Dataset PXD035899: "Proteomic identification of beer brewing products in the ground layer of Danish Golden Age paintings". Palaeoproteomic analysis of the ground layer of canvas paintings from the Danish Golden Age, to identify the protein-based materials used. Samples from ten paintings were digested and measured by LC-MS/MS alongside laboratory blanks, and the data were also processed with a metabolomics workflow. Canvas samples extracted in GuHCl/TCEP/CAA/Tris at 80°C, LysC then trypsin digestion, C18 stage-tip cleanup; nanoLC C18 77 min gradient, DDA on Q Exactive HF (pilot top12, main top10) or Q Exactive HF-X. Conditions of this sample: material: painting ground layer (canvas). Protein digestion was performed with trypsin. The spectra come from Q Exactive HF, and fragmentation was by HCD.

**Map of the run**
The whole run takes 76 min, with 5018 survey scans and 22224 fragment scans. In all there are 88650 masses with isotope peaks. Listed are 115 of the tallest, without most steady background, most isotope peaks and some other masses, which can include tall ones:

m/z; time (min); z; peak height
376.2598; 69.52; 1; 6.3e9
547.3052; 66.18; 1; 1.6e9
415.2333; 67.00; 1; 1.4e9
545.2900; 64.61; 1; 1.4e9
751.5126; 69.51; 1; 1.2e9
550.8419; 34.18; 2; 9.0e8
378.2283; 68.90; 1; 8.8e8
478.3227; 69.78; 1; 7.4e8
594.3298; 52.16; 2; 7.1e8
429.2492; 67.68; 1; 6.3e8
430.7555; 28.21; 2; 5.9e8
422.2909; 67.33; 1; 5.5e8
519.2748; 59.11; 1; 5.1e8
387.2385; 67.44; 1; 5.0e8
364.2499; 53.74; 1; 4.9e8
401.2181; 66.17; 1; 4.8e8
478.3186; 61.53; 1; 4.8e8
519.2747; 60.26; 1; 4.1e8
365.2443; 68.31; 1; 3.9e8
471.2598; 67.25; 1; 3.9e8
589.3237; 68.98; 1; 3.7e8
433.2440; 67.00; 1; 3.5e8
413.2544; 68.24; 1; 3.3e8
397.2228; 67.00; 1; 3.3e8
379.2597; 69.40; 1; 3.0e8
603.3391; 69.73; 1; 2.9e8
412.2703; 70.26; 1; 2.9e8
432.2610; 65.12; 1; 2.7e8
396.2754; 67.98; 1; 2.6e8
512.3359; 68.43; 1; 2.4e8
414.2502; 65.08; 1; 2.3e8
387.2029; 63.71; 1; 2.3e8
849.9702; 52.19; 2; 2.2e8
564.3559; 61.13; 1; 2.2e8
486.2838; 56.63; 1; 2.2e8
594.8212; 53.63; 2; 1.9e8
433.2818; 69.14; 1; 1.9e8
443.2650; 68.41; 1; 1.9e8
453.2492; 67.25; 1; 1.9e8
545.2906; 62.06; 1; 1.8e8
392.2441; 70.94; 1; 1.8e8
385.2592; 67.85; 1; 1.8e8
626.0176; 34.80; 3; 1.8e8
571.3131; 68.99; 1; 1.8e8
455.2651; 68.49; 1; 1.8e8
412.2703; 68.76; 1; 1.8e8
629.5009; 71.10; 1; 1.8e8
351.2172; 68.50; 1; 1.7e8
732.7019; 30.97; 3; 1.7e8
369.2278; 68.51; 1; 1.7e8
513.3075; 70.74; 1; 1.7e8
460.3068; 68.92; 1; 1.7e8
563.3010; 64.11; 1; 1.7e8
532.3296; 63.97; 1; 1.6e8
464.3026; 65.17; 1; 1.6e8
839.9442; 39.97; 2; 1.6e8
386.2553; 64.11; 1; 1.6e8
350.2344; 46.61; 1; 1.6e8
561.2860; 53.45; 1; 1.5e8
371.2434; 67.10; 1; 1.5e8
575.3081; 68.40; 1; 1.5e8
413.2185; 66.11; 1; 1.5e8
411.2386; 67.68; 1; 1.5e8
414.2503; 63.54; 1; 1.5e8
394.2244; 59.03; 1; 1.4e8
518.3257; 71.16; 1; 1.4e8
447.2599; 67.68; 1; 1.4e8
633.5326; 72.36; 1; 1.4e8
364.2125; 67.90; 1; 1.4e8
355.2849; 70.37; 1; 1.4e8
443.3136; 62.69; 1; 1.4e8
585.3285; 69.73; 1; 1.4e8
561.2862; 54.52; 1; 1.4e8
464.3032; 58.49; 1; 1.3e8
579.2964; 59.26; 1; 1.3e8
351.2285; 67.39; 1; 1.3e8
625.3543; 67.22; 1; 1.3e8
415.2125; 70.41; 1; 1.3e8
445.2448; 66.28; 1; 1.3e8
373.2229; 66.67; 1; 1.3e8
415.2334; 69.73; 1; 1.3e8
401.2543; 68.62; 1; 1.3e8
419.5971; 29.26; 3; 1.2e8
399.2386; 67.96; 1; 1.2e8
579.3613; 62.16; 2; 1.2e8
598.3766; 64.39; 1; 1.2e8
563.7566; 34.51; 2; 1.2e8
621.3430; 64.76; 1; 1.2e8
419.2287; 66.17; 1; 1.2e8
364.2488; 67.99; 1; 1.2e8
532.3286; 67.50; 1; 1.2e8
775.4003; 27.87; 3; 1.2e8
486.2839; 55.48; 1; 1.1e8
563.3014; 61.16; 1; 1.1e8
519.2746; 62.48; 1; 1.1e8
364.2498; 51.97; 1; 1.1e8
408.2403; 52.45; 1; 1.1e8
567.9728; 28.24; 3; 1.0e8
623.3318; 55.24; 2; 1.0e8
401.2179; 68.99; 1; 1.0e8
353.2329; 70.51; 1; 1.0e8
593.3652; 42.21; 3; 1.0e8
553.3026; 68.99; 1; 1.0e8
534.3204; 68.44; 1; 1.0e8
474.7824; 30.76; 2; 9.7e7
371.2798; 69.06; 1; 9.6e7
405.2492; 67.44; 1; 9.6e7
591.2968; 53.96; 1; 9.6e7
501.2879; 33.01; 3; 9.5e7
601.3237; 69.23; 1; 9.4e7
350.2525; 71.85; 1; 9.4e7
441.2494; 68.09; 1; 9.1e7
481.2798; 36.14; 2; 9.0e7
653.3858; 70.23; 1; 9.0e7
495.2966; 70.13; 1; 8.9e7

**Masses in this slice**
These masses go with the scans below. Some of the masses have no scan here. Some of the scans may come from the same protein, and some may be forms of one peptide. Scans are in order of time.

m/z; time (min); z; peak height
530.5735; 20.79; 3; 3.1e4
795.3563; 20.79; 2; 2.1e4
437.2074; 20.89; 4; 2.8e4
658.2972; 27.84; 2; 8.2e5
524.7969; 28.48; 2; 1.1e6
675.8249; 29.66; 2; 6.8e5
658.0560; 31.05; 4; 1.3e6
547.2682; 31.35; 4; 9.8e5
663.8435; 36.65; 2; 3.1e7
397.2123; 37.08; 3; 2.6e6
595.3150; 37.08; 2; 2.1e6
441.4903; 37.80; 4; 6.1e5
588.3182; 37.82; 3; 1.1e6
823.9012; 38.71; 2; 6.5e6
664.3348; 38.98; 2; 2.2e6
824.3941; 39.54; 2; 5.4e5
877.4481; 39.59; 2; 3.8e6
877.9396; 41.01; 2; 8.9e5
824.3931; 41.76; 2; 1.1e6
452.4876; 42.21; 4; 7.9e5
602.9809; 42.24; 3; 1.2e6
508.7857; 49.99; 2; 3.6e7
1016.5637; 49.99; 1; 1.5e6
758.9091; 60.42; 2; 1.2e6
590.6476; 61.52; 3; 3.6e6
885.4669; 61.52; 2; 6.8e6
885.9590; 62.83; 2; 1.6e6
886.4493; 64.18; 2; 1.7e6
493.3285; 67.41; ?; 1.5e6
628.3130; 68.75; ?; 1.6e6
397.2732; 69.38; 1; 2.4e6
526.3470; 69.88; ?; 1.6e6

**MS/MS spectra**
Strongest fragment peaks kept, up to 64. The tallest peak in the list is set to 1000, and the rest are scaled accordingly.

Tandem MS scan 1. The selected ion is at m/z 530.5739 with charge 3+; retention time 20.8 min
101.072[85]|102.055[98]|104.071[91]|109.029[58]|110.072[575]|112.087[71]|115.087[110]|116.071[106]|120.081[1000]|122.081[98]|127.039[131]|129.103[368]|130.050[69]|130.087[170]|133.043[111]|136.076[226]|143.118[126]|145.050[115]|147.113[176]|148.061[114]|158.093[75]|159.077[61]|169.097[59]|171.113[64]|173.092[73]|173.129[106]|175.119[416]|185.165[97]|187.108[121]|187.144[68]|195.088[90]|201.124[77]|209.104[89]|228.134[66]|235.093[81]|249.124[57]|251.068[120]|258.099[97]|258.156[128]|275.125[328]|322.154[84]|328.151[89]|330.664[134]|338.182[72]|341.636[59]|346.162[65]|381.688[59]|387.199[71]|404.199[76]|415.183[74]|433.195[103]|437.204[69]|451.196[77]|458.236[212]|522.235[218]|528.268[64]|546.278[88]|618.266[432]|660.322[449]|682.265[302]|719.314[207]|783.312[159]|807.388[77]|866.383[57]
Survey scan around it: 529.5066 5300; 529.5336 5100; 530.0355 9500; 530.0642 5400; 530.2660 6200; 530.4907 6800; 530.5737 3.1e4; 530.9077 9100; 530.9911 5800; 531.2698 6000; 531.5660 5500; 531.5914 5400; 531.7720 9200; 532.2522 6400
Shortlist:
- HHASLNFTC[Carbamidomethyl]AEM[Oxidation]R, probability 0.99
From: Beta-amylase (CFC21_059911, A0A9R1KF13, Triticum aestivum)
Peak annotations:
102.06 Imm-E
110.07 Imm-H
112.09 Imm-R-17
120.08 Imm-F
133.04 Imm-C(cam)
158.09 y1-17
159.08 internal AS
173.13 internal SL-28
175.12 y1
201.12 internal SL
209.10 internal HA
228.13 internal LN
249.12 internal FT
258.16 y2-64
275.13 b2
322.15 y2
328.15 b3-18
330.66 b6^2+
341.64 y5^2+
346.16 b3
387.20 y3-64
404.20 b7^2+
415.18 b4-18
433.20 b4
451.20 y3
458.24 y4-64
522.24 y4
528.27 b5-18
546.28 b5
618.27 y5-64
660.32 b6
682.27 y5
719.31 y6-64
783.31 y6
807.39 b7
866.38 y7-64

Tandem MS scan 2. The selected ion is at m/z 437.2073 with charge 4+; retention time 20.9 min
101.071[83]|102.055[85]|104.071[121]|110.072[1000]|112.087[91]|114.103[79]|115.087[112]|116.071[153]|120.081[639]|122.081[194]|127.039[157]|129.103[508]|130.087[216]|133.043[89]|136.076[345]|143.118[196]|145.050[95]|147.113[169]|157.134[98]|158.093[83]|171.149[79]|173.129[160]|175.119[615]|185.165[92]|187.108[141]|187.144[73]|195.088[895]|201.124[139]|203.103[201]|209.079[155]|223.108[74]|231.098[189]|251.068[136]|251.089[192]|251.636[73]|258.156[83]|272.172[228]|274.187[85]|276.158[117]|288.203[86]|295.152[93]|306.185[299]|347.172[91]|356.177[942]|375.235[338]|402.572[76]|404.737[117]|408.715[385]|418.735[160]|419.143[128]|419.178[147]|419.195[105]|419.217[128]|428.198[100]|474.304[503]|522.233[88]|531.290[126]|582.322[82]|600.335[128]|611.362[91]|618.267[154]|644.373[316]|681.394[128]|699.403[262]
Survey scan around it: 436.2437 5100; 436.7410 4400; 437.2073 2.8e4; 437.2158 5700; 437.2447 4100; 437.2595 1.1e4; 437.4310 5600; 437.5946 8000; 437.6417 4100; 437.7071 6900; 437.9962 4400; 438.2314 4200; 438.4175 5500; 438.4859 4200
Against scan 1, the neutral mass is about 156.10 Da heavier. Recurring here: that scan's y1 and y4. Moved by the same mass, divided by the ion's charge: scan 1's b6^2+ to 408.72 (b7^2+ here).
Shortlist:
- RHHASLNFTC[Carbamidomethyl]AEM[Oxidation]R, probability 0.90
From: Beta-amylase (CFC21_059911, A0A9R1KF13, Triticum aestivum)
Peak annotations:
102.06 Imm-E
110.07 Imm-H
112.09 Imm-R-17
120.08 Imm-F
133.04 Imm-C(cam)
158.09 y1-17
175.12 y1
251.64 b4^2+
258.16 y2-64
276.16 b2-18
295.15 b5^2+
408.72 b7^2+
522.23 y4
618.27 y5-64

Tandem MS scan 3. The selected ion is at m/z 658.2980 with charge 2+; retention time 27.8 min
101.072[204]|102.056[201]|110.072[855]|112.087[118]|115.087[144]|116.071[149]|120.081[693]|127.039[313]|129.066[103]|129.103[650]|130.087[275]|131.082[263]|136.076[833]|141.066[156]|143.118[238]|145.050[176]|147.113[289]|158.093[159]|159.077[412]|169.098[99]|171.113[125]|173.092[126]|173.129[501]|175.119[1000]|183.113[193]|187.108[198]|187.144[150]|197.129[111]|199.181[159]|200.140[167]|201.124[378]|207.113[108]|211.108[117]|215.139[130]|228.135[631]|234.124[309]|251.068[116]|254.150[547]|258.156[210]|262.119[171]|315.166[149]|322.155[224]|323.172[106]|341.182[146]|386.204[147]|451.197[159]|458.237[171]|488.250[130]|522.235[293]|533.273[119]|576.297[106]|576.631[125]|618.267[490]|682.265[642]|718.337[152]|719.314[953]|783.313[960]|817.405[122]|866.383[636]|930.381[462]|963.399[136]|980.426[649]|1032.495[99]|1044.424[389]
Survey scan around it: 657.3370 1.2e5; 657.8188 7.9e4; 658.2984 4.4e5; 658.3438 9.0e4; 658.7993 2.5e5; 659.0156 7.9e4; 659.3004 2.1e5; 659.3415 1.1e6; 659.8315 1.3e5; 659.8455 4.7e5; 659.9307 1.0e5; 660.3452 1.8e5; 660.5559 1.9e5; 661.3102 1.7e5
Relative to scan 1, this peptide measures about 274.12 Da lighter. The peaks in common include that scan's y1, y2, y3, y4, y5 and y6. Moved by the same mass: that scan's b4 to 159.08 (b2 here), b6 to 386.20 (b4 here), b7 to 533.27 (b5 here).
Shortlist:
- ASLNFTC[Carbamidomethyl]AEM[Oxidation]R, probability 0.80
- ASINFTC[Carbamidomethyl]AEM[Oxidation]R, probability 0.20
From: Beta-amylase (CFC21_059911, A0A9R1KF13, Triticum aestivum)
Peak annotations for the first candidate:
102.06 Imm-E
112.09 Imm-R-17
120.08 Imm-F
131.08 a2
141.07 b2-18
158.09 y1-17
159.08 b2
175.12 y1
254.15 b3-18
258.16 y2-64
315.17 internal SLN
322.16 y2
386.20 b4
451.20 y3
458.24 y4-64
522.24 y4
533.27 b5
618.27 y5-64
682.27 y5
719.31 y6-64
783.31 y6
866.38 y7-64
930.38 y7
980.43 y8-64
1044.42 y8

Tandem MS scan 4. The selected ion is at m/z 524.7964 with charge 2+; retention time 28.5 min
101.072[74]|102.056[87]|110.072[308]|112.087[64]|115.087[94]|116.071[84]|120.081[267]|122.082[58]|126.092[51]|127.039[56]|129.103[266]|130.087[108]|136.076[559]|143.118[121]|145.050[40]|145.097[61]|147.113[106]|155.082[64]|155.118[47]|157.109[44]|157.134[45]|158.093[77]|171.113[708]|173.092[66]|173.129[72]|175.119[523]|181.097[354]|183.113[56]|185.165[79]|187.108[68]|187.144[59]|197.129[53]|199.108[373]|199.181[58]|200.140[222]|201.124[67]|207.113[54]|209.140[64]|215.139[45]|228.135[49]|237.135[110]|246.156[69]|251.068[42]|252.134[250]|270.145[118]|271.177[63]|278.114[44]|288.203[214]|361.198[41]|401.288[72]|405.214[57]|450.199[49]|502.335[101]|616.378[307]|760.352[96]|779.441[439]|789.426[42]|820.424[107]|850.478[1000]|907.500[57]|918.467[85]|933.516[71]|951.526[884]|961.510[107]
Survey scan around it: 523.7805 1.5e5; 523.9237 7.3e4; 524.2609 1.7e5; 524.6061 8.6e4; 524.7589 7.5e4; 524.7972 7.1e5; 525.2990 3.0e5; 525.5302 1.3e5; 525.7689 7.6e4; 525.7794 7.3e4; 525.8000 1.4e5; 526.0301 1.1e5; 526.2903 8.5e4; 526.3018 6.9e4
Shortlist:
- PTAYNTILR, probability 0.99
From: Beta-amylase (CFC21_059911, A0A9R1KF13, Triticum aestivum)
Peak annotations:
112.09 Imm-R-17
136.08 Imm-Y
145.10 internal TA-28
155.08 internal TA-18
157.11 y1-18
158.09 y1-17
171.11 a2
173.09 internal TA
175.12 y1
181.10 b2-18
187.14 internal TI-28
197.13 internal TI-18
199.11 b2
215.14 internal TI
252.13 b3-18
270.15 b3
271.18 y2-17
278.11 internal YN
288.20 y2
401.29 y3
450.20 internal TAYN
502.34 y4
616.38 y5
779.44 y6
850.48 y7
933.52 y8-18
951.53 y8

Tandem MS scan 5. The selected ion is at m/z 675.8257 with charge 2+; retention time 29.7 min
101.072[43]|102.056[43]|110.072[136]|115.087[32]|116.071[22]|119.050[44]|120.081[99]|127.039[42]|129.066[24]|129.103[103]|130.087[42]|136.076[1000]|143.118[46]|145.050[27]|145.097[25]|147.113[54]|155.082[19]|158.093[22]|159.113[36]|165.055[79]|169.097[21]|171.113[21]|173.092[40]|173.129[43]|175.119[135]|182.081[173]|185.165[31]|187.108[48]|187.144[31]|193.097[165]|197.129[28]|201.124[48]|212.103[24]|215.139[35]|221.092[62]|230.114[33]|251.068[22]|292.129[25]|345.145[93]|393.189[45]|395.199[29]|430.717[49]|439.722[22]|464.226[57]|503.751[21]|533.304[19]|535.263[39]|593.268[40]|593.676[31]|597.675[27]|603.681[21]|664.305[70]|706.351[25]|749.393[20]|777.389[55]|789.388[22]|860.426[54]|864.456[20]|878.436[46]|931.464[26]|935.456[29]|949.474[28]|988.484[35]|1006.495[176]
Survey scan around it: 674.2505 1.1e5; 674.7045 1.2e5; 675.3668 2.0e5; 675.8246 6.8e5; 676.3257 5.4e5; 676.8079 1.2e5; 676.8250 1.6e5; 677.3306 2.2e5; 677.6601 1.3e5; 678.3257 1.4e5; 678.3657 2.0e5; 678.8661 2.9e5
Shortlist:
- APSHAAELTAGYY, probability 0.99
From: Beta-amylase (CFC21_059911, A0A9R1KF13, Triticum aestivum)
Peak annotations:
101.07 internal AG-28
102.06 Imm-E
110.07 Imm-H
129.07 internal AG
136.08 Imm-Y
145.10 internal TA-28
155.08 internal TA-18
169.10 b2
173.09 internal TA
182.08 y1
187.14 internal LT-28
193.10 internal GY-28
197.13 internal LT-18
212.10 internal TAG-18
215.14 internal LT
221.09 internal GY
230.11 internal TAG
292.13 internal AGY
345.15 y2
393.19 b4
430.72 b9-18^2+
439.72 b9^2+
464.23 b5
503.75 b11^2+
535.26 b6
593.27 internal PSHAAE
664.31 b7
749.39 a8
777.39 b8
860.43 b9-18
878.44 b9
931.46 b10-18
949.47 b10
988.48 b11-18
1006.50 b11

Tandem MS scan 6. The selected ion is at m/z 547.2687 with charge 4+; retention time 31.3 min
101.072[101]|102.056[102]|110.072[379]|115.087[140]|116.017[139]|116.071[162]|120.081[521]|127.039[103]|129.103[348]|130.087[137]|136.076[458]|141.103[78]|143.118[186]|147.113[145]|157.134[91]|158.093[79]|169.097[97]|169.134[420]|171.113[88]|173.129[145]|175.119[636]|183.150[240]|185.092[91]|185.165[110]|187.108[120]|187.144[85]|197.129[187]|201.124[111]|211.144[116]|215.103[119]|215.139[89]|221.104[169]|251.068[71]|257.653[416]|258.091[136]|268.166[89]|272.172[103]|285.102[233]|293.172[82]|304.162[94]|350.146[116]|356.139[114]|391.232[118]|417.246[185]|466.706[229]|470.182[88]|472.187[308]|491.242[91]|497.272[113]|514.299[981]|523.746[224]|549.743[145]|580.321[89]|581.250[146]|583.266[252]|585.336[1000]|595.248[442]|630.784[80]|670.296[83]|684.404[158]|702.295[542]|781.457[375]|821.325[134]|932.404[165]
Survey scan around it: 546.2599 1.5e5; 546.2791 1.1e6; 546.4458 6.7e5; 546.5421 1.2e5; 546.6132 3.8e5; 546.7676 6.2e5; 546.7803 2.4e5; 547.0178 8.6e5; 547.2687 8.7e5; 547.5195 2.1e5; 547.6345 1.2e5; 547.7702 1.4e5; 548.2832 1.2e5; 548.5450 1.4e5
Shortlist:
- M[Oxidation]HANLPHDPC[Carbamidomethyl]VDPVAPLQ[Deamidated]R selected as M+2, probability 0.65
From: Beta-amylase (CFC21_059911, A0A9R1KF13, Triticum aestivum), if the peptide is right
Peak annotations:
110.07 Imm-H
141.10 internal AP-28
143.12 internal VA-28
158.09 y1-17
169.10 internal AP
169.13 internal PV-28
171.11 internal VA
175.12 y1
183.15 internal LP-28
187.11 internal VD-28
197.13 internal PV
211.14 internal LP
215.10 internal VD
221.10 b2-64
257.65 y4^2+
258.09 internal PC[Carbamidomethyl]
268.17 internal PVA
285.10 b2
293.17 y5^2+
304.16 y2
350.15 internal PHD
356.14 b3
391.23 y7^2+
417.25 y3
466.71 b8^2+
470.18 b4
472.19 internal DPC[Carbamidomethyl]V
497.27 y4-17
514.30 y4
583.27 b5
585.34 y5
595.25 b10^2+
684.40 y6
702.30 b12^2+
781.46 y7
932.40 b8

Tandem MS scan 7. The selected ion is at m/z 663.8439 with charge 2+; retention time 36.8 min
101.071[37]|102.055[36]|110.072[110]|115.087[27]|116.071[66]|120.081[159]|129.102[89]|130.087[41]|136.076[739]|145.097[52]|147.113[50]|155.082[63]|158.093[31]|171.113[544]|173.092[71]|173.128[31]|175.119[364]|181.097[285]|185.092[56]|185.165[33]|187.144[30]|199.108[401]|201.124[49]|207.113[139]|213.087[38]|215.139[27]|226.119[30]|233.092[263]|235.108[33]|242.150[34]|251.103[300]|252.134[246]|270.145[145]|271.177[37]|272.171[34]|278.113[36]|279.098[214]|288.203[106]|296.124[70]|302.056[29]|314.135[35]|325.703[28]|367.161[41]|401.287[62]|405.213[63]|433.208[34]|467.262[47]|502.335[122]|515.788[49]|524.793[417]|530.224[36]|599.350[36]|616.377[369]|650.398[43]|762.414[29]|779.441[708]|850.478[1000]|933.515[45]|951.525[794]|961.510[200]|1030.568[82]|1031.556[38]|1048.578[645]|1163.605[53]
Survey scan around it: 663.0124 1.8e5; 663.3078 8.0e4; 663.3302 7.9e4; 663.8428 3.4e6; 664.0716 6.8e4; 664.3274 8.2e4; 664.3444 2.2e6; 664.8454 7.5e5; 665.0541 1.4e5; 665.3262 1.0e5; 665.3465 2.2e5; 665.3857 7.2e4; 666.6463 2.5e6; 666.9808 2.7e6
Compared with scan 4, the neutral mass is about 278.10 Da heavier. The peaks in common include that scan's y1, y2, y3, y4, y5, y6, y7 and y8.
Shortlist:
- YDPTAYNTILR, probability 0.99
From: Beta-amylase (CFC21_059911, A0A9R1KF13, Triticum aestivum)
Peak annotations:
136.08 Imm-Y
145.10 internal TA-28
155.08 internal TA-18
158.09 y1-17
171.11 internal PT-28
173.09 internal TA
175.12 y1
181.10 internal PT-18
185.09 internal DP-28
187.14 internal TI-28
199.11 internal PT
207.11 internal AY-28
213.09 internal DP
215.14 internal TI
235.11 internal AY
251.10 a2
252.13 internal PTA-18
270.15 internal PTA
271.18 y2-17
278.11 internal YN
279.10 b2
288.20 y2
296.12 internal DPT-18
314.14 internal DPT
401.29 y3
433.21 internal PTAY
467.26 y8-18^2+
502.34 y4
515.79 y9-18^2+
524.79 y9^2+
530.22 b5-18
599.35 y5-17
616.38 y5
762.41 y6-17
779.44 y6
850.48 y7
933.52 y8-18
951.53 y8
1030.57 y9-18
1031.56 y9-17
1048.58 y9
1163.61 y10

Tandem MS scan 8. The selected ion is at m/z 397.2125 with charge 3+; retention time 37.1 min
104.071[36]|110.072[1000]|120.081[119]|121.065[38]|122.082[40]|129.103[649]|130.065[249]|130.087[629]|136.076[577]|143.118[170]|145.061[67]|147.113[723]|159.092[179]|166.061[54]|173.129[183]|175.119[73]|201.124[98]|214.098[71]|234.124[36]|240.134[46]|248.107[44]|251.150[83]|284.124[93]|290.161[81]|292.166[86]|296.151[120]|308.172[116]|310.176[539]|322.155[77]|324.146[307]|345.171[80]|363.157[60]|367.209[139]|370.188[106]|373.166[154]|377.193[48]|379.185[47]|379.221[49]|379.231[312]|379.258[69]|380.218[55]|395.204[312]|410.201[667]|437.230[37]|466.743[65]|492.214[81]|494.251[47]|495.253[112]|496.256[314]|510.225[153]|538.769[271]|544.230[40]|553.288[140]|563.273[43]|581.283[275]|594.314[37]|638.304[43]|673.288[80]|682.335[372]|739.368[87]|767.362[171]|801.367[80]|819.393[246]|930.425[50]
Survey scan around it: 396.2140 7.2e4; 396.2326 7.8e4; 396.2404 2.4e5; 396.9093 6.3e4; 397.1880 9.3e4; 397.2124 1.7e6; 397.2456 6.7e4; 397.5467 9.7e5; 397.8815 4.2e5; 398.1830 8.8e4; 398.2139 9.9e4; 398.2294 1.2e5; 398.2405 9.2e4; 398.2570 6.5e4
Shortlist:
- ISGIHWWYK, probability 0.99
From: Beta-amylase (CFC21_059911, A0A9R1KF13, Triticum aestivum)
Peak annotations:
110.07 Imm-H
129.10 y1-18
130.09 y1-17
136.08 Imm-Y
145.06 internal SG
147.11 y1
159.09 Imm-W
173.13 a2
201.12 b2
240.13 b3-18
251.15 internal IH
292.17 y2-18
296.15 internal HW-28
308.17 internal GIH
310.18 y2
324.15 internal HW
345.17 internal WW-28
373.17 internal WW
395.20 internal SGIH
410.20 y5^2+
437.23 internal IHW
466.74 y6^2+
494.25 internal GIHW
495.25 y7^2+
496.26 y3
510.23 internal HWW
538.77 y8^2+
673.29 internal HWWY
682.34 y4
819.39 y5

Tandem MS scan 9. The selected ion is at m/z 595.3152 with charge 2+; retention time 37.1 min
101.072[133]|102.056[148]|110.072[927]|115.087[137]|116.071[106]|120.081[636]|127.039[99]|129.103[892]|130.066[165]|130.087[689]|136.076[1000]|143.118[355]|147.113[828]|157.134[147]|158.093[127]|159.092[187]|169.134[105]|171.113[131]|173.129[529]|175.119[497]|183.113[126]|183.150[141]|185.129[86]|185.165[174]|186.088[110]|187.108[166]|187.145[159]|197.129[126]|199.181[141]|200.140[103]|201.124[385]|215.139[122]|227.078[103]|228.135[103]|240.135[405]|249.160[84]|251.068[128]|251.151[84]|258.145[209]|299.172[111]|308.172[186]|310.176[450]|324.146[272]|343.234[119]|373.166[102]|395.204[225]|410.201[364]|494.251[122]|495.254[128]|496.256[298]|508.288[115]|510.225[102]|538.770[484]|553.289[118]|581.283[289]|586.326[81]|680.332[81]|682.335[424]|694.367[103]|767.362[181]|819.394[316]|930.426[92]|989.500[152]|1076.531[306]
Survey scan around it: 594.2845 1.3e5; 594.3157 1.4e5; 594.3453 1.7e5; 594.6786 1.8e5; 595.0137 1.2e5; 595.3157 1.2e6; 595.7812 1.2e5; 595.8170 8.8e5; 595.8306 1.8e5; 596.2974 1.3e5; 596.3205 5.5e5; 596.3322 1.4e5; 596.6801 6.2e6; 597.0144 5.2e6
The same neutral mass as scan 8, in a different charge state and at about the same time. Shared peaks include scan 8's y1, y2, y3, y4, y5, y5^2+, y7^2+ and y8^2+.
Shortlist:
- ISGIHWWYK, probability 0.99
From: Beta-amylase (CFC21_059911, A0A9R1KF13, Triticum aestivum)
Peak annotations:
110.07 Imm-H
129.10 y1-18
130.09 y1-17
136.08 Imm-Y
143.12 internal GI-28
147.11 y1
159.09 Imm-W
171.11 internal GI
173.13 a2
183.11 b2-18
201.12 b2
240.14 b3-18
251.15 internal IH
258.15 b3
308.17 internal GIH
310.18 y2
324.15 internal HW
373.17 internal WW
395.20 internal SGIH
410.20 y5^2+
494.25 internal GIHW
495.25 y7^2+
496.26 y3
508.29 b5
510.23 internal HWW
538.77 y8^2+
682.34 y4
694.37 b6
819.39 y5
989.50 y7
1076.53 y8

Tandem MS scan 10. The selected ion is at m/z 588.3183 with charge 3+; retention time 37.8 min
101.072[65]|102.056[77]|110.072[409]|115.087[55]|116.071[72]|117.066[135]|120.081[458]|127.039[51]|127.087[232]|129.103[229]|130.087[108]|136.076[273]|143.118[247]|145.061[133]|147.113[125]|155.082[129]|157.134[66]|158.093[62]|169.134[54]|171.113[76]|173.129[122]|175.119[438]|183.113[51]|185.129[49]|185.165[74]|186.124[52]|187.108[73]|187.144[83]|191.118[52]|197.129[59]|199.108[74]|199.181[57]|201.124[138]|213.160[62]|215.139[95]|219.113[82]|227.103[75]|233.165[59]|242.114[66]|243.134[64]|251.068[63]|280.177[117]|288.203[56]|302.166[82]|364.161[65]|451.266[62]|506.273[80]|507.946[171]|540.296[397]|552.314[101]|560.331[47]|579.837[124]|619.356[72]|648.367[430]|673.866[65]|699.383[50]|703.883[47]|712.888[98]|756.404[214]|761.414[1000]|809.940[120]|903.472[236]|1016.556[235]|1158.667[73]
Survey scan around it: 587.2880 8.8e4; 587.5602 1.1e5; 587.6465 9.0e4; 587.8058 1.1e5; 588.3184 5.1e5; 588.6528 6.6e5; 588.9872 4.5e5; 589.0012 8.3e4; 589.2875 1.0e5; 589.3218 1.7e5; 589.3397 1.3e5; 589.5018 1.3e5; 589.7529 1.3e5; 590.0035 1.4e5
Shortlist:
- SGPPEHK[Methyl]LFGFTYLR, probability 0.90
From: Beta-amylase (CFC21_059911, A0A9R1KF13, Triticum aestivum)
Peak annotations:
102.06 Imm-E
110.07 Imm-H
117.07 a2
120.08 Imm-F
127.09 internal GP-28
136.08 Imm-Y
145.06 b2
155.08 internal GP
158.09 y1-17
175.12 y1
199.11 internal PE-28
227.10 internal PE
242.11 b3
280.18 internal HK[Methyl]
288.20 y2
364.16 internal PEH
451.27 y3
506.27 internal PEHK[Methyl]
507.95 y12^3+
540.30 y13^3+
552.31 y4
579.84 y9^2+
619.36 internal PEHK[Methyl]L
648.37 y10^2+
699.38 y5
703.88 y11-18^2+
712.89 y11^2+
756.40 y6
761.41 y12^2+
809.94 y13^2+
903.47 y7
1016.56 y8
1158.67 y9

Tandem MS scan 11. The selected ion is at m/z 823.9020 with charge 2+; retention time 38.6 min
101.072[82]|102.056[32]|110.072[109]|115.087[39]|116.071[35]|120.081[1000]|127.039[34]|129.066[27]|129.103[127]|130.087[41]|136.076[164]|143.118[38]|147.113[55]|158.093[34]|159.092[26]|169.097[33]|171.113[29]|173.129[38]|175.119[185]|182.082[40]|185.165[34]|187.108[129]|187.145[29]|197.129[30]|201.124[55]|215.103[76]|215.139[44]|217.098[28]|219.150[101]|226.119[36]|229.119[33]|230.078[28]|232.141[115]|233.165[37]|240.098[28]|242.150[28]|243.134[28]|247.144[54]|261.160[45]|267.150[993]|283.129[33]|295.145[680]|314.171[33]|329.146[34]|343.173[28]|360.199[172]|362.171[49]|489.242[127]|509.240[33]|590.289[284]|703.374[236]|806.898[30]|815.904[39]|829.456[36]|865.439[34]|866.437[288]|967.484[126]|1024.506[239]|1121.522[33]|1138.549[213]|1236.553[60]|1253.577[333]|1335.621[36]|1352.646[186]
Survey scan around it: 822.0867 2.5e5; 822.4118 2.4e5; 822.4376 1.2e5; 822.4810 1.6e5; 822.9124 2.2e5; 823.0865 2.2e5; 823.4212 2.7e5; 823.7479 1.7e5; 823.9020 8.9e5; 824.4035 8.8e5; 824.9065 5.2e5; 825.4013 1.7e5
Shortlist:
- FFVDNGTYLTEQGR, probability 0.99
From: Beta-amylase (CFC21_059911, A0A9R1KF13, Triticum aestivum)
Peak annotations:
101.07 Imm-Q
102.06 Imm-E
120.08 Imm-F
136.08 Imm-Y
158.09 y1-17
175.12 y1
187.11 internal VD-28
187.15 internal LT-28
197.13 internal LT-18
215.10 internal VD
215.14 internal LT
219.15 internal FV-28
230.08 internal DN
232.14 y2
247.14 internal FV
267.15 a2
295.15 b2
329.15 internal VDN
343.17 y3-17
360.20 y3
362.17 internal FVD
489.24 y4
509.24 b4
590.29 y5
703.37 y6
866.44 y7
967.48 y8
1024.51 y9
1121.52 y10-17
1138.55 y10
1236.55 y11-17
1253.58 y11
1335.62 y12-17
1352.65 y12

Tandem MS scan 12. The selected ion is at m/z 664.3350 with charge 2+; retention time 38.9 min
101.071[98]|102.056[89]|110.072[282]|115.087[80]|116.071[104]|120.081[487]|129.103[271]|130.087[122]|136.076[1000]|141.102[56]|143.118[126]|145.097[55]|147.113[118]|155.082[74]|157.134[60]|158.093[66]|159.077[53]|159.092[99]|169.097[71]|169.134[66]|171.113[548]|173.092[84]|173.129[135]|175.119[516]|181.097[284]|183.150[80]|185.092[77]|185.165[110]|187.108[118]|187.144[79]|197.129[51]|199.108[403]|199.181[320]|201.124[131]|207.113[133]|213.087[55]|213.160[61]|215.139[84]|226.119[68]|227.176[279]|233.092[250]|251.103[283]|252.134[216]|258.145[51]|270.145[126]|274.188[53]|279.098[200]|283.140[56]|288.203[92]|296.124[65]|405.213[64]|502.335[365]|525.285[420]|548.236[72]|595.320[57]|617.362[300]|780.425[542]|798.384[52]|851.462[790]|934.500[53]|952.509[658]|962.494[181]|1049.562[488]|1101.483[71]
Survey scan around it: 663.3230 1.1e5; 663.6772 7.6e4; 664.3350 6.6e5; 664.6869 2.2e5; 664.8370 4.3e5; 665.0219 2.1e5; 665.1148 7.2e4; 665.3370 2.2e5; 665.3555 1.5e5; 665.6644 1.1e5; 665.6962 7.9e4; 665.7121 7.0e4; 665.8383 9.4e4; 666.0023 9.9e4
Against scan 7, this peptide measures about 0.98 Da heavier. Recurring here: scan 7's b2, y1, y2 and y4. Moved by the same mass: that scan's y5 to 617.36, y6 to 780.43, y7 to 851.46, y8 to 952.51, y9 to 1049.56.
Shortlist:
- YDPTAYN[Deamidated]TILR, probability 0.99
From: Beta-amylase (CFC21_059911, A0A9R1KF13, Triticum aestivum)
Peak annotations:
136.08 Imm-Y
145.10 internal TA-28
155.08 internal TA-18
158.09 y1-17
171.11 internal PT-28
173.09 internal TA
175.12 y1
181.10 internal PT-18
185.09 internal DP-28
187.14 internal TI-28
197.13 internal TI-18
199.11 internal PT
199.18 internal IL-28
213.09 internal DP
215.14 internal TI
227.18 internal IL
251.10 a2
252.13 internal PTA-18
270.15 internal PTA
279.10 b2
288.20 y2
502.34 y4
525.29 y9^2+
548.24 b5
617.36 y5
780.43 y6
851.46 y7
934.50 y8-18
952.51 y8
1049.56 y9

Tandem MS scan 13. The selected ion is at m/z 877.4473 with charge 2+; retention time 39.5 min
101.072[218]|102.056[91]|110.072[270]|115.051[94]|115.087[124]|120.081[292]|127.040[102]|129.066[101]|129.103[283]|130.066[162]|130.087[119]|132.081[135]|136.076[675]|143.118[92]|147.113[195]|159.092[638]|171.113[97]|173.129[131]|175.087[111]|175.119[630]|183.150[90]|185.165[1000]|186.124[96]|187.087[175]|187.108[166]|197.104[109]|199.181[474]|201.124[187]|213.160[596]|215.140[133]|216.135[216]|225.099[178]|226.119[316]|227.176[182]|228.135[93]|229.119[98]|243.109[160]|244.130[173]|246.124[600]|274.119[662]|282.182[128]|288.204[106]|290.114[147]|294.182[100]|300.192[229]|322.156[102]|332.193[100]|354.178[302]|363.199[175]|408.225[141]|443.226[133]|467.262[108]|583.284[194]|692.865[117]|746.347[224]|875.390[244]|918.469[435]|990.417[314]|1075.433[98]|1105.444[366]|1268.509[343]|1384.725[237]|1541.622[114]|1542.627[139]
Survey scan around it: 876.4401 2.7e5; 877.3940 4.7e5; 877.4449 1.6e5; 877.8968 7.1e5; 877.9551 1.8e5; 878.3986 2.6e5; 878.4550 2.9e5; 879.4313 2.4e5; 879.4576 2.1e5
Shortlist:
- LSNQLVEGQN[Deamidated]YVNFK, probability 0.25
- LSNQLVEGQ[Deamidated]NYVNFK, probability 0.20
From: Beta-amylase (CFC21_059911, A0A9R1KF13, Triticum aestivum), if the peptide is right
Peak annotations for the first candidate:
101.07 Imm-Q
102.06 Imm-E
120.08 Imm-F
129.10 y1-18
130.09 y1-17
136.08 Imm-Y
147.11 y1
173.13 a2
201.12 b2
294.18 y2
408.23 y3
443.23 b4

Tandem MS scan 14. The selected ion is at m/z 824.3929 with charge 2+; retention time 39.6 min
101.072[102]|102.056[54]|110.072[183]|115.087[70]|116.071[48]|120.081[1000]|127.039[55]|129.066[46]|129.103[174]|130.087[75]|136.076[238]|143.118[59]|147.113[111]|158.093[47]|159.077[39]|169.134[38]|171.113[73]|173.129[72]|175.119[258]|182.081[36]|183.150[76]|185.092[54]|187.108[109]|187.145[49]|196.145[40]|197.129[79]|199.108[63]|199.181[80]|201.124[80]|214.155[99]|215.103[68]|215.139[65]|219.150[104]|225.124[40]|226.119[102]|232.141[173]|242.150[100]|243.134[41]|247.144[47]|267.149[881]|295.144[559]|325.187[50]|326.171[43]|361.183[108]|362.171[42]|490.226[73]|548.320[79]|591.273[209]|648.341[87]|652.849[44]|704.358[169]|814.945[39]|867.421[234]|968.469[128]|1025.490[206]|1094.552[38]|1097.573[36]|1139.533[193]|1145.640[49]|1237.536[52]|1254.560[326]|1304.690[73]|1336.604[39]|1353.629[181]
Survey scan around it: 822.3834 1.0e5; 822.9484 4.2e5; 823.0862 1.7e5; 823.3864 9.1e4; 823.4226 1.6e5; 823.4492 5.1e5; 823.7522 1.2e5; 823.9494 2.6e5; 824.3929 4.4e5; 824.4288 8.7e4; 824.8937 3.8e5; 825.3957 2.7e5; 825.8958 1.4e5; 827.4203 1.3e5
Against scan 11, this peptide measures about 0.98 Da heavier. Recurring here: that scan's b2, y1 and y2. Moved by the same mass: scan 11's y3 to 361.18, y4 to 490.23, y5 to 591.27, y6 to 704.36, y7 to 867.42.
Shortlist:
- FFVDNGTYLTEQ[Deamidated]GR, probability 0.99
From: Beta-amylase (CFC21_059911, A0A9R1KF13, Triticum aestivum)
Peak annotations:
102.06 Imm-E
120.08 Imm-F
136.08 Imm-Y
158.09 y1-17
159.08 internal GT
175.12 y1
187.11 internal VD-28
187.15 internal LT-28
197.13 internal LT-18
215.10 internal VD
215.14 internal LT
219.15 internal FV-28
232.14 y2
247.14 internal FV
267.15 a2
295.14 b2
361.18 y3
362.17 internal FVD
490.23 y4
591.27 y5
704.36 y6
867.42 y7
968.47 y8
1025.49 y9
1139.53 y10
1237.54 y11-17
1254.56 y11
1336.60 y12-17
1353.63 y12

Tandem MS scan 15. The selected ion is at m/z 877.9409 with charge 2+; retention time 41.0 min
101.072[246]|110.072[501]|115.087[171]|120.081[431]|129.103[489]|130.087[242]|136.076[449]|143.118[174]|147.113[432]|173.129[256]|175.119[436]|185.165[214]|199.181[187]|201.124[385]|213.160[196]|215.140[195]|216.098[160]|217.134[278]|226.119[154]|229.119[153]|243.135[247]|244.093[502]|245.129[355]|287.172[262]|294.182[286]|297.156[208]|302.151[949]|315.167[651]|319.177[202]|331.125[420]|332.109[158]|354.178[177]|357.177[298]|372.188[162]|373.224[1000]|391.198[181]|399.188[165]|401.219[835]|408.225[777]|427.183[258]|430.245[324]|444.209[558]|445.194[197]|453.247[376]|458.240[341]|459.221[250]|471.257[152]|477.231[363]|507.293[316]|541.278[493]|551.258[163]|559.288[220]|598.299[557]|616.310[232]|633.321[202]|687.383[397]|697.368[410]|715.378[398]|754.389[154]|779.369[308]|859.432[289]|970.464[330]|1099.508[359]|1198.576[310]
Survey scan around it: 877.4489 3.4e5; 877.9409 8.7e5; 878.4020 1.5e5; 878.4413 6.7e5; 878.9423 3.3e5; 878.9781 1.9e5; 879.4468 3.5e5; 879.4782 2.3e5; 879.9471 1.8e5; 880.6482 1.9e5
Shortlist:
- LSNQ[Deamidated]LVEGQ[Deamidated]NYVNFK, probability 0.55
- LSNQ[Deamidated]LVEGQN[Deamidated]YVNFK, probability 0.45
From: Beta-amylase (CFC21_059911, A0A9R1KF13, Triticum aestivum)
Peak annotations for the first candidate:
120.08 Imm-F
129.10 y1-18
130.09 y1-17
136.08 Imm-Y
147.11 y1
173.13 a2
201.12 b2
287.17 a3
294.18 y2
297.16 b3-18
315.17 b3
331.13 internal SNQ[Deamidated]
357.18 internal NQ[Deamidated]L
391.20 y3-17
408.23 y3
427.18 b4-17
444.21 b4
507.29 y4
970.46 y8
1099.51 y9
1198.58 y10

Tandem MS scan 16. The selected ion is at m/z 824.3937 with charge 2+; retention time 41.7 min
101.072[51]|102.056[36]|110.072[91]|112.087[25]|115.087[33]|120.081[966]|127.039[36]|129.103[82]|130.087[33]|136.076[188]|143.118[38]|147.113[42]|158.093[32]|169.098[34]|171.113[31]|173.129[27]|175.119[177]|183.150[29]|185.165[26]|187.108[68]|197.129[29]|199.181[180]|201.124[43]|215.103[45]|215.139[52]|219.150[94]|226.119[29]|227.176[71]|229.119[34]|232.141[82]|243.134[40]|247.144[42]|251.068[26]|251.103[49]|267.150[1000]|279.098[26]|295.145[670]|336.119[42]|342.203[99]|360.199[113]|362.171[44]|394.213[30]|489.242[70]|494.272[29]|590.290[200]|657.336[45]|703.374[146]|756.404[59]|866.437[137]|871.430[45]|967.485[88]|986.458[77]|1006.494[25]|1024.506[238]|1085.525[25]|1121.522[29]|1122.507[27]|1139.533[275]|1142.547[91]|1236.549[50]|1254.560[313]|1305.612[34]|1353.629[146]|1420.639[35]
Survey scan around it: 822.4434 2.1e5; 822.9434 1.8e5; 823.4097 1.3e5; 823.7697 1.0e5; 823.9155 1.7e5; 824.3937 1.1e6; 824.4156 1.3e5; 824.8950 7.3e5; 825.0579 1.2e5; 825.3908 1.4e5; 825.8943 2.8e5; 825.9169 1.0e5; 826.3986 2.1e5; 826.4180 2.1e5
Same precursor as scan 14, but 2 min later. A modification may sit on another residue here, which would move the fragments between the two sites. Shared peaks include scan 14's b2, y1, y2, y10, y11 and y12.
Shortlist:
- FFVDN[Deamidated]GTYLTEQGR, probability 0.99
From: Beta-amylase (CFC21_059911, A0A9R1KF13, Triticum aestivum)
Peak annotations:
101.07 Imm-Q
102.06 Imm-E
112.09 Imm-R-17
120.08 Imm-F
136.08 Imm-Y
158.09 y1-17
175.12 y1
187.11 internal VD-28
197.13 internal LT-18
215.10 internal VD
215.14 internal LT
219.15 internal FV-28
232.14 y2
247.14 internal FV
267.15 a2
295.15 b2
360.20 y3
362.17 internal FVD
394.21 b3
489.24 y4
590.29 y5
703.37 y6
866.44 y7
967.49 y8
1006.49 y9-18
1024.51 y9
1121.52 y10-18
1122.51 y10-17
1139.53 y10
1236.55 y11-18
1254.56 y11
1353.63 y12

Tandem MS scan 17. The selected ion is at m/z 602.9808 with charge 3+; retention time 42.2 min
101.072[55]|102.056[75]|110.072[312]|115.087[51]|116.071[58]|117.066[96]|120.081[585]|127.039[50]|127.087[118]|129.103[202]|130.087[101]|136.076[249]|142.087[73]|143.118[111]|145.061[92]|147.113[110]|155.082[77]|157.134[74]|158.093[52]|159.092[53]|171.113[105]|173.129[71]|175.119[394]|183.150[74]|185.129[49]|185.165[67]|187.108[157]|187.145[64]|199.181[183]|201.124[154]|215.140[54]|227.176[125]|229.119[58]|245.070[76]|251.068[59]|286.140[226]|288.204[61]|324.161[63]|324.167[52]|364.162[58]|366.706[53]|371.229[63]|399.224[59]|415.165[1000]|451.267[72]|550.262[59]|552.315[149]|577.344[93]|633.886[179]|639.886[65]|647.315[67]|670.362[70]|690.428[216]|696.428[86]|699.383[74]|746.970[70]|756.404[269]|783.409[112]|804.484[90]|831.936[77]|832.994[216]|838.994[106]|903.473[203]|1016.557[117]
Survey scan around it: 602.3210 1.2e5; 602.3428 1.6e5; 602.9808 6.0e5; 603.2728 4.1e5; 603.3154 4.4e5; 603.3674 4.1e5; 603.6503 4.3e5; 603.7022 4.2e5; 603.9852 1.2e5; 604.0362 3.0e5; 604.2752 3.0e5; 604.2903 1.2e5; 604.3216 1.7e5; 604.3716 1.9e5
Relative to scan 10, this peptide measures about 43.99 Da heavier. The peaks in common include scan 10's y1, y2, y3, y4, y5, y6, y7 and y8. Moved by the same mass, divided by the ion's charge: that scan's y10^2+ to 670.36, y12^2+ to 783.41, y13^2+ to 831.94.
Shortlist:
- SGPPEHK[Carboxymethyl]LFGFTYLR, probability 0.75
From: Beta-amylase (CFC21_059911, A0A9R1KF13, Triticum aestivum), if the peptide is right
Peak annotations:
102.06 Imm-E
110.07 Imm-H
117.07 a2
120.08 Imm-F
136.08 Imm-Y
145.06 b2
158.09 y1-17
175.12 y1
288.20 y2
364.16 internal PEH
451.27 y3
550.26 internal PEHK[Carboxymethyl]
552.32 y4
647.32 internal PPEHK[Carboxymethyl]
670.36 y10^2+
699.38 y5
756.40 y6
783.41 y12^2+
831.94 y13^2+
903.47 y7
1016.56 y8

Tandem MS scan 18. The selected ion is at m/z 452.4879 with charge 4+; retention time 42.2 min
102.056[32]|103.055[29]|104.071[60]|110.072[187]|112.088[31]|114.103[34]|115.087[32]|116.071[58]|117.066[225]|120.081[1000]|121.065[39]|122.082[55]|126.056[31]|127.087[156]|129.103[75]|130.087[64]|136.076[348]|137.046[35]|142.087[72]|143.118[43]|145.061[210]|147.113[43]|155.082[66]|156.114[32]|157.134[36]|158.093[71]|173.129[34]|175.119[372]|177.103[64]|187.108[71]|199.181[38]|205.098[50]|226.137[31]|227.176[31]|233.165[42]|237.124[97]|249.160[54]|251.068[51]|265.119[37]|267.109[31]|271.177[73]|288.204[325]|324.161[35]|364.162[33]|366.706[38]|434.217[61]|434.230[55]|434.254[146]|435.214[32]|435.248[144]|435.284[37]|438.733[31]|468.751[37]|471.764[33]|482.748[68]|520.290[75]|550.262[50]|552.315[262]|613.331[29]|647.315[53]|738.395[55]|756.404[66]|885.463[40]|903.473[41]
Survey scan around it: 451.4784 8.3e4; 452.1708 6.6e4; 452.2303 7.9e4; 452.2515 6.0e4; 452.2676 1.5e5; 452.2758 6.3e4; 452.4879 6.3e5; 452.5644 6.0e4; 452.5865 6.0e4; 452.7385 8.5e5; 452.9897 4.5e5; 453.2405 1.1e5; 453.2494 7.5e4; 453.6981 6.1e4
Compared with scan 10, this peptide measures about 43.99 Da heavier. Recurring here: that scan's b2, y1, y2, y4, y6 and y7.
Shortlist:
- SGPPEHK[Carboxymethyl]LFGFTYLR, probability 0.65
From: Beta-amylase (CFC21_059911, A0A9R1KF13, Triticum aestivum), if the peptide is right
Peak annotations:
102.06 Imm-E
110.07 Imm-H
112.09 Imm-R-17
117.07 a2
120.08 Imm-F
127.09 internal GP-28
136.08 Imm-Y
145.06 b2
155.08 internal GP
158.09 y1-17
175.12 y1
177.10 internal FG-28
205.10 internal FG
226.14 y3^2+
237.12 internal TY-28
265.12 internal TY
267.11 internal EH
271.18 y2-17
288.20 y2
364.16 internal PEH
550.26 internal PEHK[Carboxymethyl]
552.32 y4
647.32 internal PPEHK[Carboxymethyl]
738.40 y6-18
756.40 y6
885.46 y7-18
903.47 y7

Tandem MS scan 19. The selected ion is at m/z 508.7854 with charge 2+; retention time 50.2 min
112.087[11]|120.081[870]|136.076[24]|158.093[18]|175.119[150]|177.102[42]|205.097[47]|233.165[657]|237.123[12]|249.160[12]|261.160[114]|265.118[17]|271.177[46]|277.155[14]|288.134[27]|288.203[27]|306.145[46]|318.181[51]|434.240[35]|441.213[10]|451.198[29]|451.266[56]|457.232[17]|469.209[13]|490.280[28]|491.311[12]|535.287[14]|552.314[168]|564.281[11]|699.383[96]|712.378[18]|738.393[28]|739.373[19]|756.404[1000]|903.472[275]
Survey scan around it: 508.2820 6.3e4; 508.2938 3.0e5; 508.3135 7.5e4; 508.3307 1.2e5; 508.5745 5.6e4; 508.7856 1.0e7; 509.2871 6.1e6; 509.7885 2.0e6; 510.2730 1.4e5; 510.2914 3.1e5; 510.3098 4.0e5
Compared with scan 10, this peptide measures about 746.38 Da lighter. The peaks in common include scan 10's y1, y2, y3, y4, y5, y6 and y7.
Shortlist:
- LFGFTYLR, probability 0.99
From: Beta-amylase (CFC21_059911, A0A9R1KF13, Triticum aestivum)
Peak annotations:
112.09 Imm-R-17
120.08 Imm-F
136.08 Imm-Y
158.09 y1-17
175.12 y1
177.10 internal FG-28
205.10 internal FG
233.17 a2
237.12 internal TY-28
249.16 internal YL-28
261.16 b2
265.12 internal TY
271.18 y2-17
277.16 internal YL
288.13 internal GFT-18
288.20 y2
306.15 internal GFT
318.18 b3
434.24 y3-17
451.27 y3
469.21 internal GFTY
535.29 y4-17
552.31 y4
699.38 y5
738.39 y6-18
739.37 y6-17
756.40 y6
903.47 y7

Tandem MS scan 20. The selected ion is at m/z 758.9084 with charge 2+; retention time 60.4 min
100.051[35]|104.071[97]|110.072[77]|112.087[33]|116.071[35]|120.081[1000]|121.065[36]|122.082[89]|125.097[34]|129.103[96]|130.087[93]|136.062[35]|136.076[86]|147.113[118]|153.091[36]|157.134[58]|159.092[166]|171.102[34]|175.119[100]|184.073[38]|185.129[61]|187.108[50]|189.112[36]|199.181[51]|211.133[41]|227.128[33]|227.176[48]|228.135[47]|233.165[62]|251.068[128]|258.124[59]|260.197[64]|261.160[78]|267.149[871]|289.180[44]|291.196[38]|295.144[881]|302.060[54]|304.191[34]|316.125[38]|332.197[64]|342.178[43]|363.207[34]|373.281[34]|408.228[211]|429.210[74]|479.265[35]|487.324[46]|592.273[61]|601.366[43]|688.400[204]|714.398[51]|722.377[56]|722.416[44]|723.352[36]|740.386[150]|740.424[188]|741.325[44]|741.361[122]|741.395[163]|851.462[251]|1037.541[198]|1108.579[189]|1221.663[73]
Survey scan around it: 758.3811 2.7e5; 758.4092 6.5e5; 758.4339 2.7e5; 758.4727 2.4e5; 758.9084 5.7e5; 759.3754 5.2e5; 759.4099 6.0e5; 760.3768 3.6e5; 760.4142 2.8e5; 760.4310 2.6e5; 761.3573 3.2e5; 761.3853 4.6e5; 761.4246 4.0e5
Shortlist:
- FFLAWYSNNLIK selected as M+1, probability 0.99
From: Beta-amylase (CFC21_059911, A0A9R1KF13, Triticum aestivum)
Peak annotations:
120.08 Imm-F
129.10 y1-18
130.09 y1-17
136.08 Imm-Y
147.11 y1
157.13 internal LA-28
159.09 Imm-W
185.13 internal LA
199.18 internal LI-28
227.18 internal LI
228.14 internal NL
233.17 internal FL-28
258.12 internal AW
260.20 y2
261.16 internal FL
267.15 a2
295.14 b2
316.13 internal SNN
332.20 internal FLA
342.18 internal NNL
373.28 y3
408.23 b3
429.21 internal SNNL
479.27 b4
487.32 y4
601.37 y5
688.40 y6
851.46 y7
1037.54 y8
1108.58 y9
1221.66 y10

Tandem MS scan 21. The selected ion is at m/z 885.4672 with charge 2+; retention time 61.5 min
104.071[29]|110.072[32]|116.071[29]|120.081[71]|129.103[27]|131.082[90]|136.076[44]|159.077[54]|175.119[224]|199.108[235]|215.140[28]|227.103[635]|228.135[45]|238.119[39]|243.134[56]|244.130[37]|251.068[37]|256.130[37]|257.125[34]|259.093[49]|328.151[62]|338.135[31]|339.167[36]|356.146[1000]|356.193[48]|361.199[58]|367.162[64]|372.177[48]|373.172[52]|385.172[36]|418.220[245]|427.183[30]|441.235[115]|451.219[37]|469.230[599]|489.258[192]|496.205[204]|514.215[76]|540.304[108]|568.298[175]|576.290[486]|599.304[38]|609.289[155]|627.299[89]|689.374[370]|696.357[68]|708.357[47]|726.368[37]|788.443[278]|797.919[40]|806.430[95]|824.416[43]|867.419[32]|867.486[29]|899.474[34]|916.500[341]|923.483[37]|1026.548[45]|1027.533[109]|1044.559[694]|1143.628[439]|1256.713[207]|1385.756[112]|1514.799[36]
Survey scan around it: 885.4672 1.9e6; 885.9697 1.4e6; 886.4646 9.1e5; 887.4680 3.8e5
Shortlist:
- SAPEELVQQVLSAGWR, probability 0.99
From: Beta-amylase (CFC21_059911, A0A9R1KF13, Triticum aestivum)
Peak annotations:
131.08 a2
159.08 b2
175.12 y1
199.11 internal PE-28
215.14 internal EL-28
227.10 internal PE
228.14 a3
238.12 b3-18
243.13 internal EL
256.13 b3
257.13 internal QQ
259.09 internal EE
338.14 internal PEE-18
356.15 internal PEE
356.19 internal VQQ
361.20 y2
367.16 b4-18
372.18 internal EEL
385.17 b4
418.22 y3
427.18 internal APEE
469.23 internal PEEL
489.26 y4
496.21 b5-18
514.22 b5
568.30 internal PEELV
576.29 y5
599.30 a6
609.29 b6-18
627.30 b6
689.37 y6
696.36 internal PEELVQ
708.36 b7-18
726.37 b7
788.44 y7
797.92 y14-17^2+
806.43 y14^2+
899.47 y8-17
916.50 y8
1026.55 y9-18
1027.53 y9-17
1044.56 y9
1143.63 y10
1256.71 y11
1385.76 y12
1514.80 y13

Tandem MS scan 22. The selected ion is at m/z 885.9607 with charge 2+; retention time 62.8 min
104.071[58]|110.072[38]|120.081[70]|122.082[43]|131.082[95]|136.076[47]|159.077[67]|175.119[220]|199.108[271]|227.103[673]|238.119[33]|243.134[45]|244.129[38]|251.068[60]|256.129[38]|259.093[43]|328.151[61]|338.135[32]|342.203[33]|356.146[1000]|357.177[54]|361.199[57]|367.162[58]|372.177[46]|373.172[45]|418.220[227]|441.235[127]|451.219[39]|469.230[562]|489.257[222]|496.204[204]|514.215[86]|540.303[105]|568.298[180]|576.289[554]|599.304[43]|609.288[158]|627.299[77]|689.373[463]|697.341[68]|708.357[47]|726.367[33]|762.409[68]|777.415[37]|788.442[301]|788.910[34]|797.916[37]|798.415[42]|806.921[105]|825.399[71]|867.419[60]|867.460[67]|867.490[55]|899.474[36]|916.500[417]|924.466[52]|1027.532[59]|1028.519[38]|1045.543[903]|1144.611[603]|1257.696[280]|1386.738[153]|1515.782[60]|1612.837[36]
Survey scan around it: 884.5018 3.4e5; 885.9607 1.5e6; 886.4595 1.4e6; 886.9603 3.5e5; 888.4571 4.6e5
Against scan 21, this peptide measures about 0.99 Da heavier. Recurring here: scan 21's y1, y2, y3, y4, y5, y6, y7 and y8. Shifted by that mass: scan 21's y9 to 1045.54, y10 to 1144.61, y11 to 1257.70, y12 to 1386.74, y13 to 1515.78.
Shortlist:
- SAPEELVQ[Deamidated]QVLSAGWR, probability 0.99
From: Beta-amylase (CFC21_059911, A0A9R1KF13, Triticum aestivum)
Peak annotations:
131.08 a2
159.08 b2
175.12 y1
199.11 internal PE-28
227.10 internal PE
238.12 b3-18
243.13 internal EL
256.13 b3
259.09 internal EE
338.14 internal PEE-18
342.20 internal ELV
356.15 internal PEE
357.18 internal VQ[Deamidated]Q
361.20 y2
367.16 b4-18
372.18 internal EEL
418.22 y3
469.23 internal PEEL
489.26 y4
496.20 b5-18
514.22 b5
568.30 internal PEELV
576.29 y5
599.30 a6
609.29 b6-18
627.30 b6
689.37 y6
697.34 internal PEELVQ[Deamidated]
708.36 b7-18
726.37 b7
788.44 y7
797.92 y14-18^2+
798.42 y14-17^2+
806.92 y14^2+
899.47 y8-17
916.50 y8
1027.53 y9-18
1028.52 y9-17
1045.54 y9
1144.61 y10
1257.70 y11
1386.74 y12
1515.78 y13
1612.84 y14

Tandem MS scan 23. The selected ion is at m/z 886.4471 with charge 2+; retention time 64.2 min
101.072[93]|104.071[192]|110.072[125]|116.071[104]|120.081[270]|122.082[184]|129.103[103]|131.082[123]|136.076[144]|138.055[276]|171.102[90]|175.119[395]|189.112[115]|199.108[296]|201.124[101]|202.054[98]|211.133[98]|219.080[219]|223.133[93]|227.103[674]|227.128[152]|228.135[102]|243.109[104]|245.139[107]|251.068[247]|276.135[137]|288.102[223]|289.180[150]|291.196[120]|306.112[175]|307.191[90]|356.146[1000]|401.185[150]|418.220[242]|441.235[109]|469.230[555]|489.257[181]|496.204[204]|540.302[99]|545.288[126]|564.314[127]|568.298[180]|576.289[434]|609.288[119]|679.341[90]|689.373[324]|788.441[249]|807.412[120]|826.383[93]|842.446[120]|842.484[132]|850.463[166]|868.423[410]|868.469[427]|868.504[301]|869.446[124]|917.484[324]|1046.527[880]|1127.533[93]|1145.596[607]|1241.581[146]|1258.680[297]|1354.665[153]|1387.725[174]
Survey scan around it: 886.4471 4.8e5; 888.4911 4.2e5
Relative to scan 22, the neutral mass is about 0.97 Da heavier. The peaks in common include that scan's y1, y3, y4, y5, y6 and y7. Moved by the same mass: scan 22's y8 to 917.48, y9 to 1046.53, y10 to 1145.60, y11 to 1258.68, y12 to 1387.73.
Shortlist:
- SAPEELVQ[Deamidated]Q[Deamidated]VLSAGWR, probability 0.90
From: Beta-amylase (CFC21_059911, A0A9R1KF13, Triticum aestivum)
Peak annotations:
131.08 a2
175.12 y1
228.14 a3
356.15 internal PEE
418.22 y3
469.23 internal PEEL
489.26 y4
496.20 b5-18
568.30 internal PEELV
576.29 y5
609.29 b6-18
689.37 y6
788.44 y7
807.41 y14^2+
917.48 y8
1046.53 y9
1145.60 y10
1258.68 y11
1354.67 b13
1387.73 y12

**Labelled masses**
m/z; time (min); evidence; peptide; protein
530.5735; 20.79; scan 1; HHASLNFTC[Carbamidomethyl]AEM[Oxidation]R; Beta-amylase (A0A9R1KF13)
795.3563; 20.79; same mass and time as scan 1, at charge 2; HHASLNFTC[Carbamidomethyl]AEM[Oxidation]R; Beta-amylase (A0A9R1KF13)
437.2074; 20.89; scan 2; RHHASLNFTC[Carbamidomethyl]AEM[Oxidation]R; Beta-amylase (A0A9R1KF13)
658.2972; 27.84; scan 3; ASLNFTC[Carbamidomethyl]AEM[Oxidation]R (I or L uncertain); Beta-amylase (A0A9R1KF13)
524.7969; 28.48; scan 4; PTAYNTILR; Beta-amylase (A0A9R1KF13)
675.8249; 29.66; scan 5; APSHAAELTAGYY; Beta-amylase (A0A9R1KF13)
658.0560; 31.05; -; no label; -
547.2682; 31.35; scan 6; M[Oxidation]HANLPHDPC[Carbamidomethyl]VDPVAPLQ[Deamidated]R selected as M+2 (uncertain); Beta-amylase (A0A9R1KF13), if the peptide is right
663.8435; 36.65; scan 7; YDPTAYNTILR; Beta-amylase (A0A9R1KF13)
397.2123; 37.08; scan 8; ISGIHWWYK; Beta-amylase (A0A9R1KF13)
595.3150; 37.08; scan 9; ISGIHWWYK; Beta-amylase (A0A9R1KF13)
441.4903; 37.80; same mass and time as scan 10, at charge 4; SGPPEHK[Methyl]LFGFTYLR; Beta-amylase (A0A9R1KF13)
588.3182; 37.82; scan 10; SGPPEHK[Methyl]LFGFTYLR; Beta-amylase (A0A9R1KF13)
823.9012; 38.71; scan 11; FFVDNGTYLTEQGR; Beta-amylase (A0A9R1KF13)
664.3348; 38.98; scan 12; YDPTAYN[Deamidated]TILR; Beta-amylase (A0A9R1KF13)
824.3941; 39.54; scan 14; FFVDNGTYLTEQ[Deamidated]GR; Beta-amylase (A0A9R1KF13)
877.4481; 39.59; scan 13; LSNQLVEGQN[Deamidated]YVNFK (only a guess); Beta-amylase (A0A9R1KF13), if the peptide is right
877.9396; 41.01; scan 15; LSNQ[Deamidated]LVEGQ[Deamidated]NYVNFK (site uncertain); Beta-amylase (A0A9R1KF13)
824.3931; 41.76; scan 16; FFVDN[Deamidated]GTYLTEQGR; Beta-amylase (A0A9R1KF13)
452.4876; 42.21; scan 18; SGPPEHK[Carboxymethyl]LFGFTYLR (uncertain); Beta-amylase (A0A9R1KF13), if the peptide is right
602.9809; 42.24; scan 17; SGPPEHK[Carboxymethyl]LFGFTYLR (uncertain); Beta-amylase (A0A9R1KF13), if the peptide is right
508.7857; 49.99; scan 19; LFGFTYLR; Beta-amylase (A0A9R1KF13)
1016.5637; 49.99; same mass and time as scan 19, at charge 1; LFGFTYLR; Beta-amylase (A0A9R1KF13)
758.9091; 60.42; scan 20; FFLAWYSNNLIK selected as M+1; Beta-amylase (A0A9R1KF13)
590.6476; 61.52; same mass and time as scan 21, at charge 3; SAPEELVQQVLSAGWR; Beta-amylase (A0A9R1KF13)
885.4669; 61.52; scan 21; SAPEELVQQVLSAGWR; Beta-amylase (A0A9R1KF13)
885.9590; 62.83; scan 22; SAPEELVQ[Deamidated]QVLSAGWR; Beta-amylase (A0A9R1KF13)
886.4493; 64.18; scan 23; SAPEELVQ[Deamidated]Q[Deamidated]VLSAGWR; Beta-amylase (A0A9R1KF13)
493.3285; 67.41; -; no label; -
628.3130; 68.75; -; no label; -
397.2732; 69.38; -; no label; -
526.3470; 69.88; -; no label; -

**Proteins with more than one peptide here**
- Scans 1, 2, 3, 4, 5, 7, 8, 9, 10, 11, 12, 14, 15, 16, 19, 20, 21, 22 and 23: 13 peptides of Beta-amylase (CFC21_059911, A0A9R1KF13, Triticum aestivum). These scans cover residues 246-271, 295-316, 333-346, 356-371, 385-395 and 405-434 of its 550 residues. Scans 6, 13, 17 and 18 may belong here too.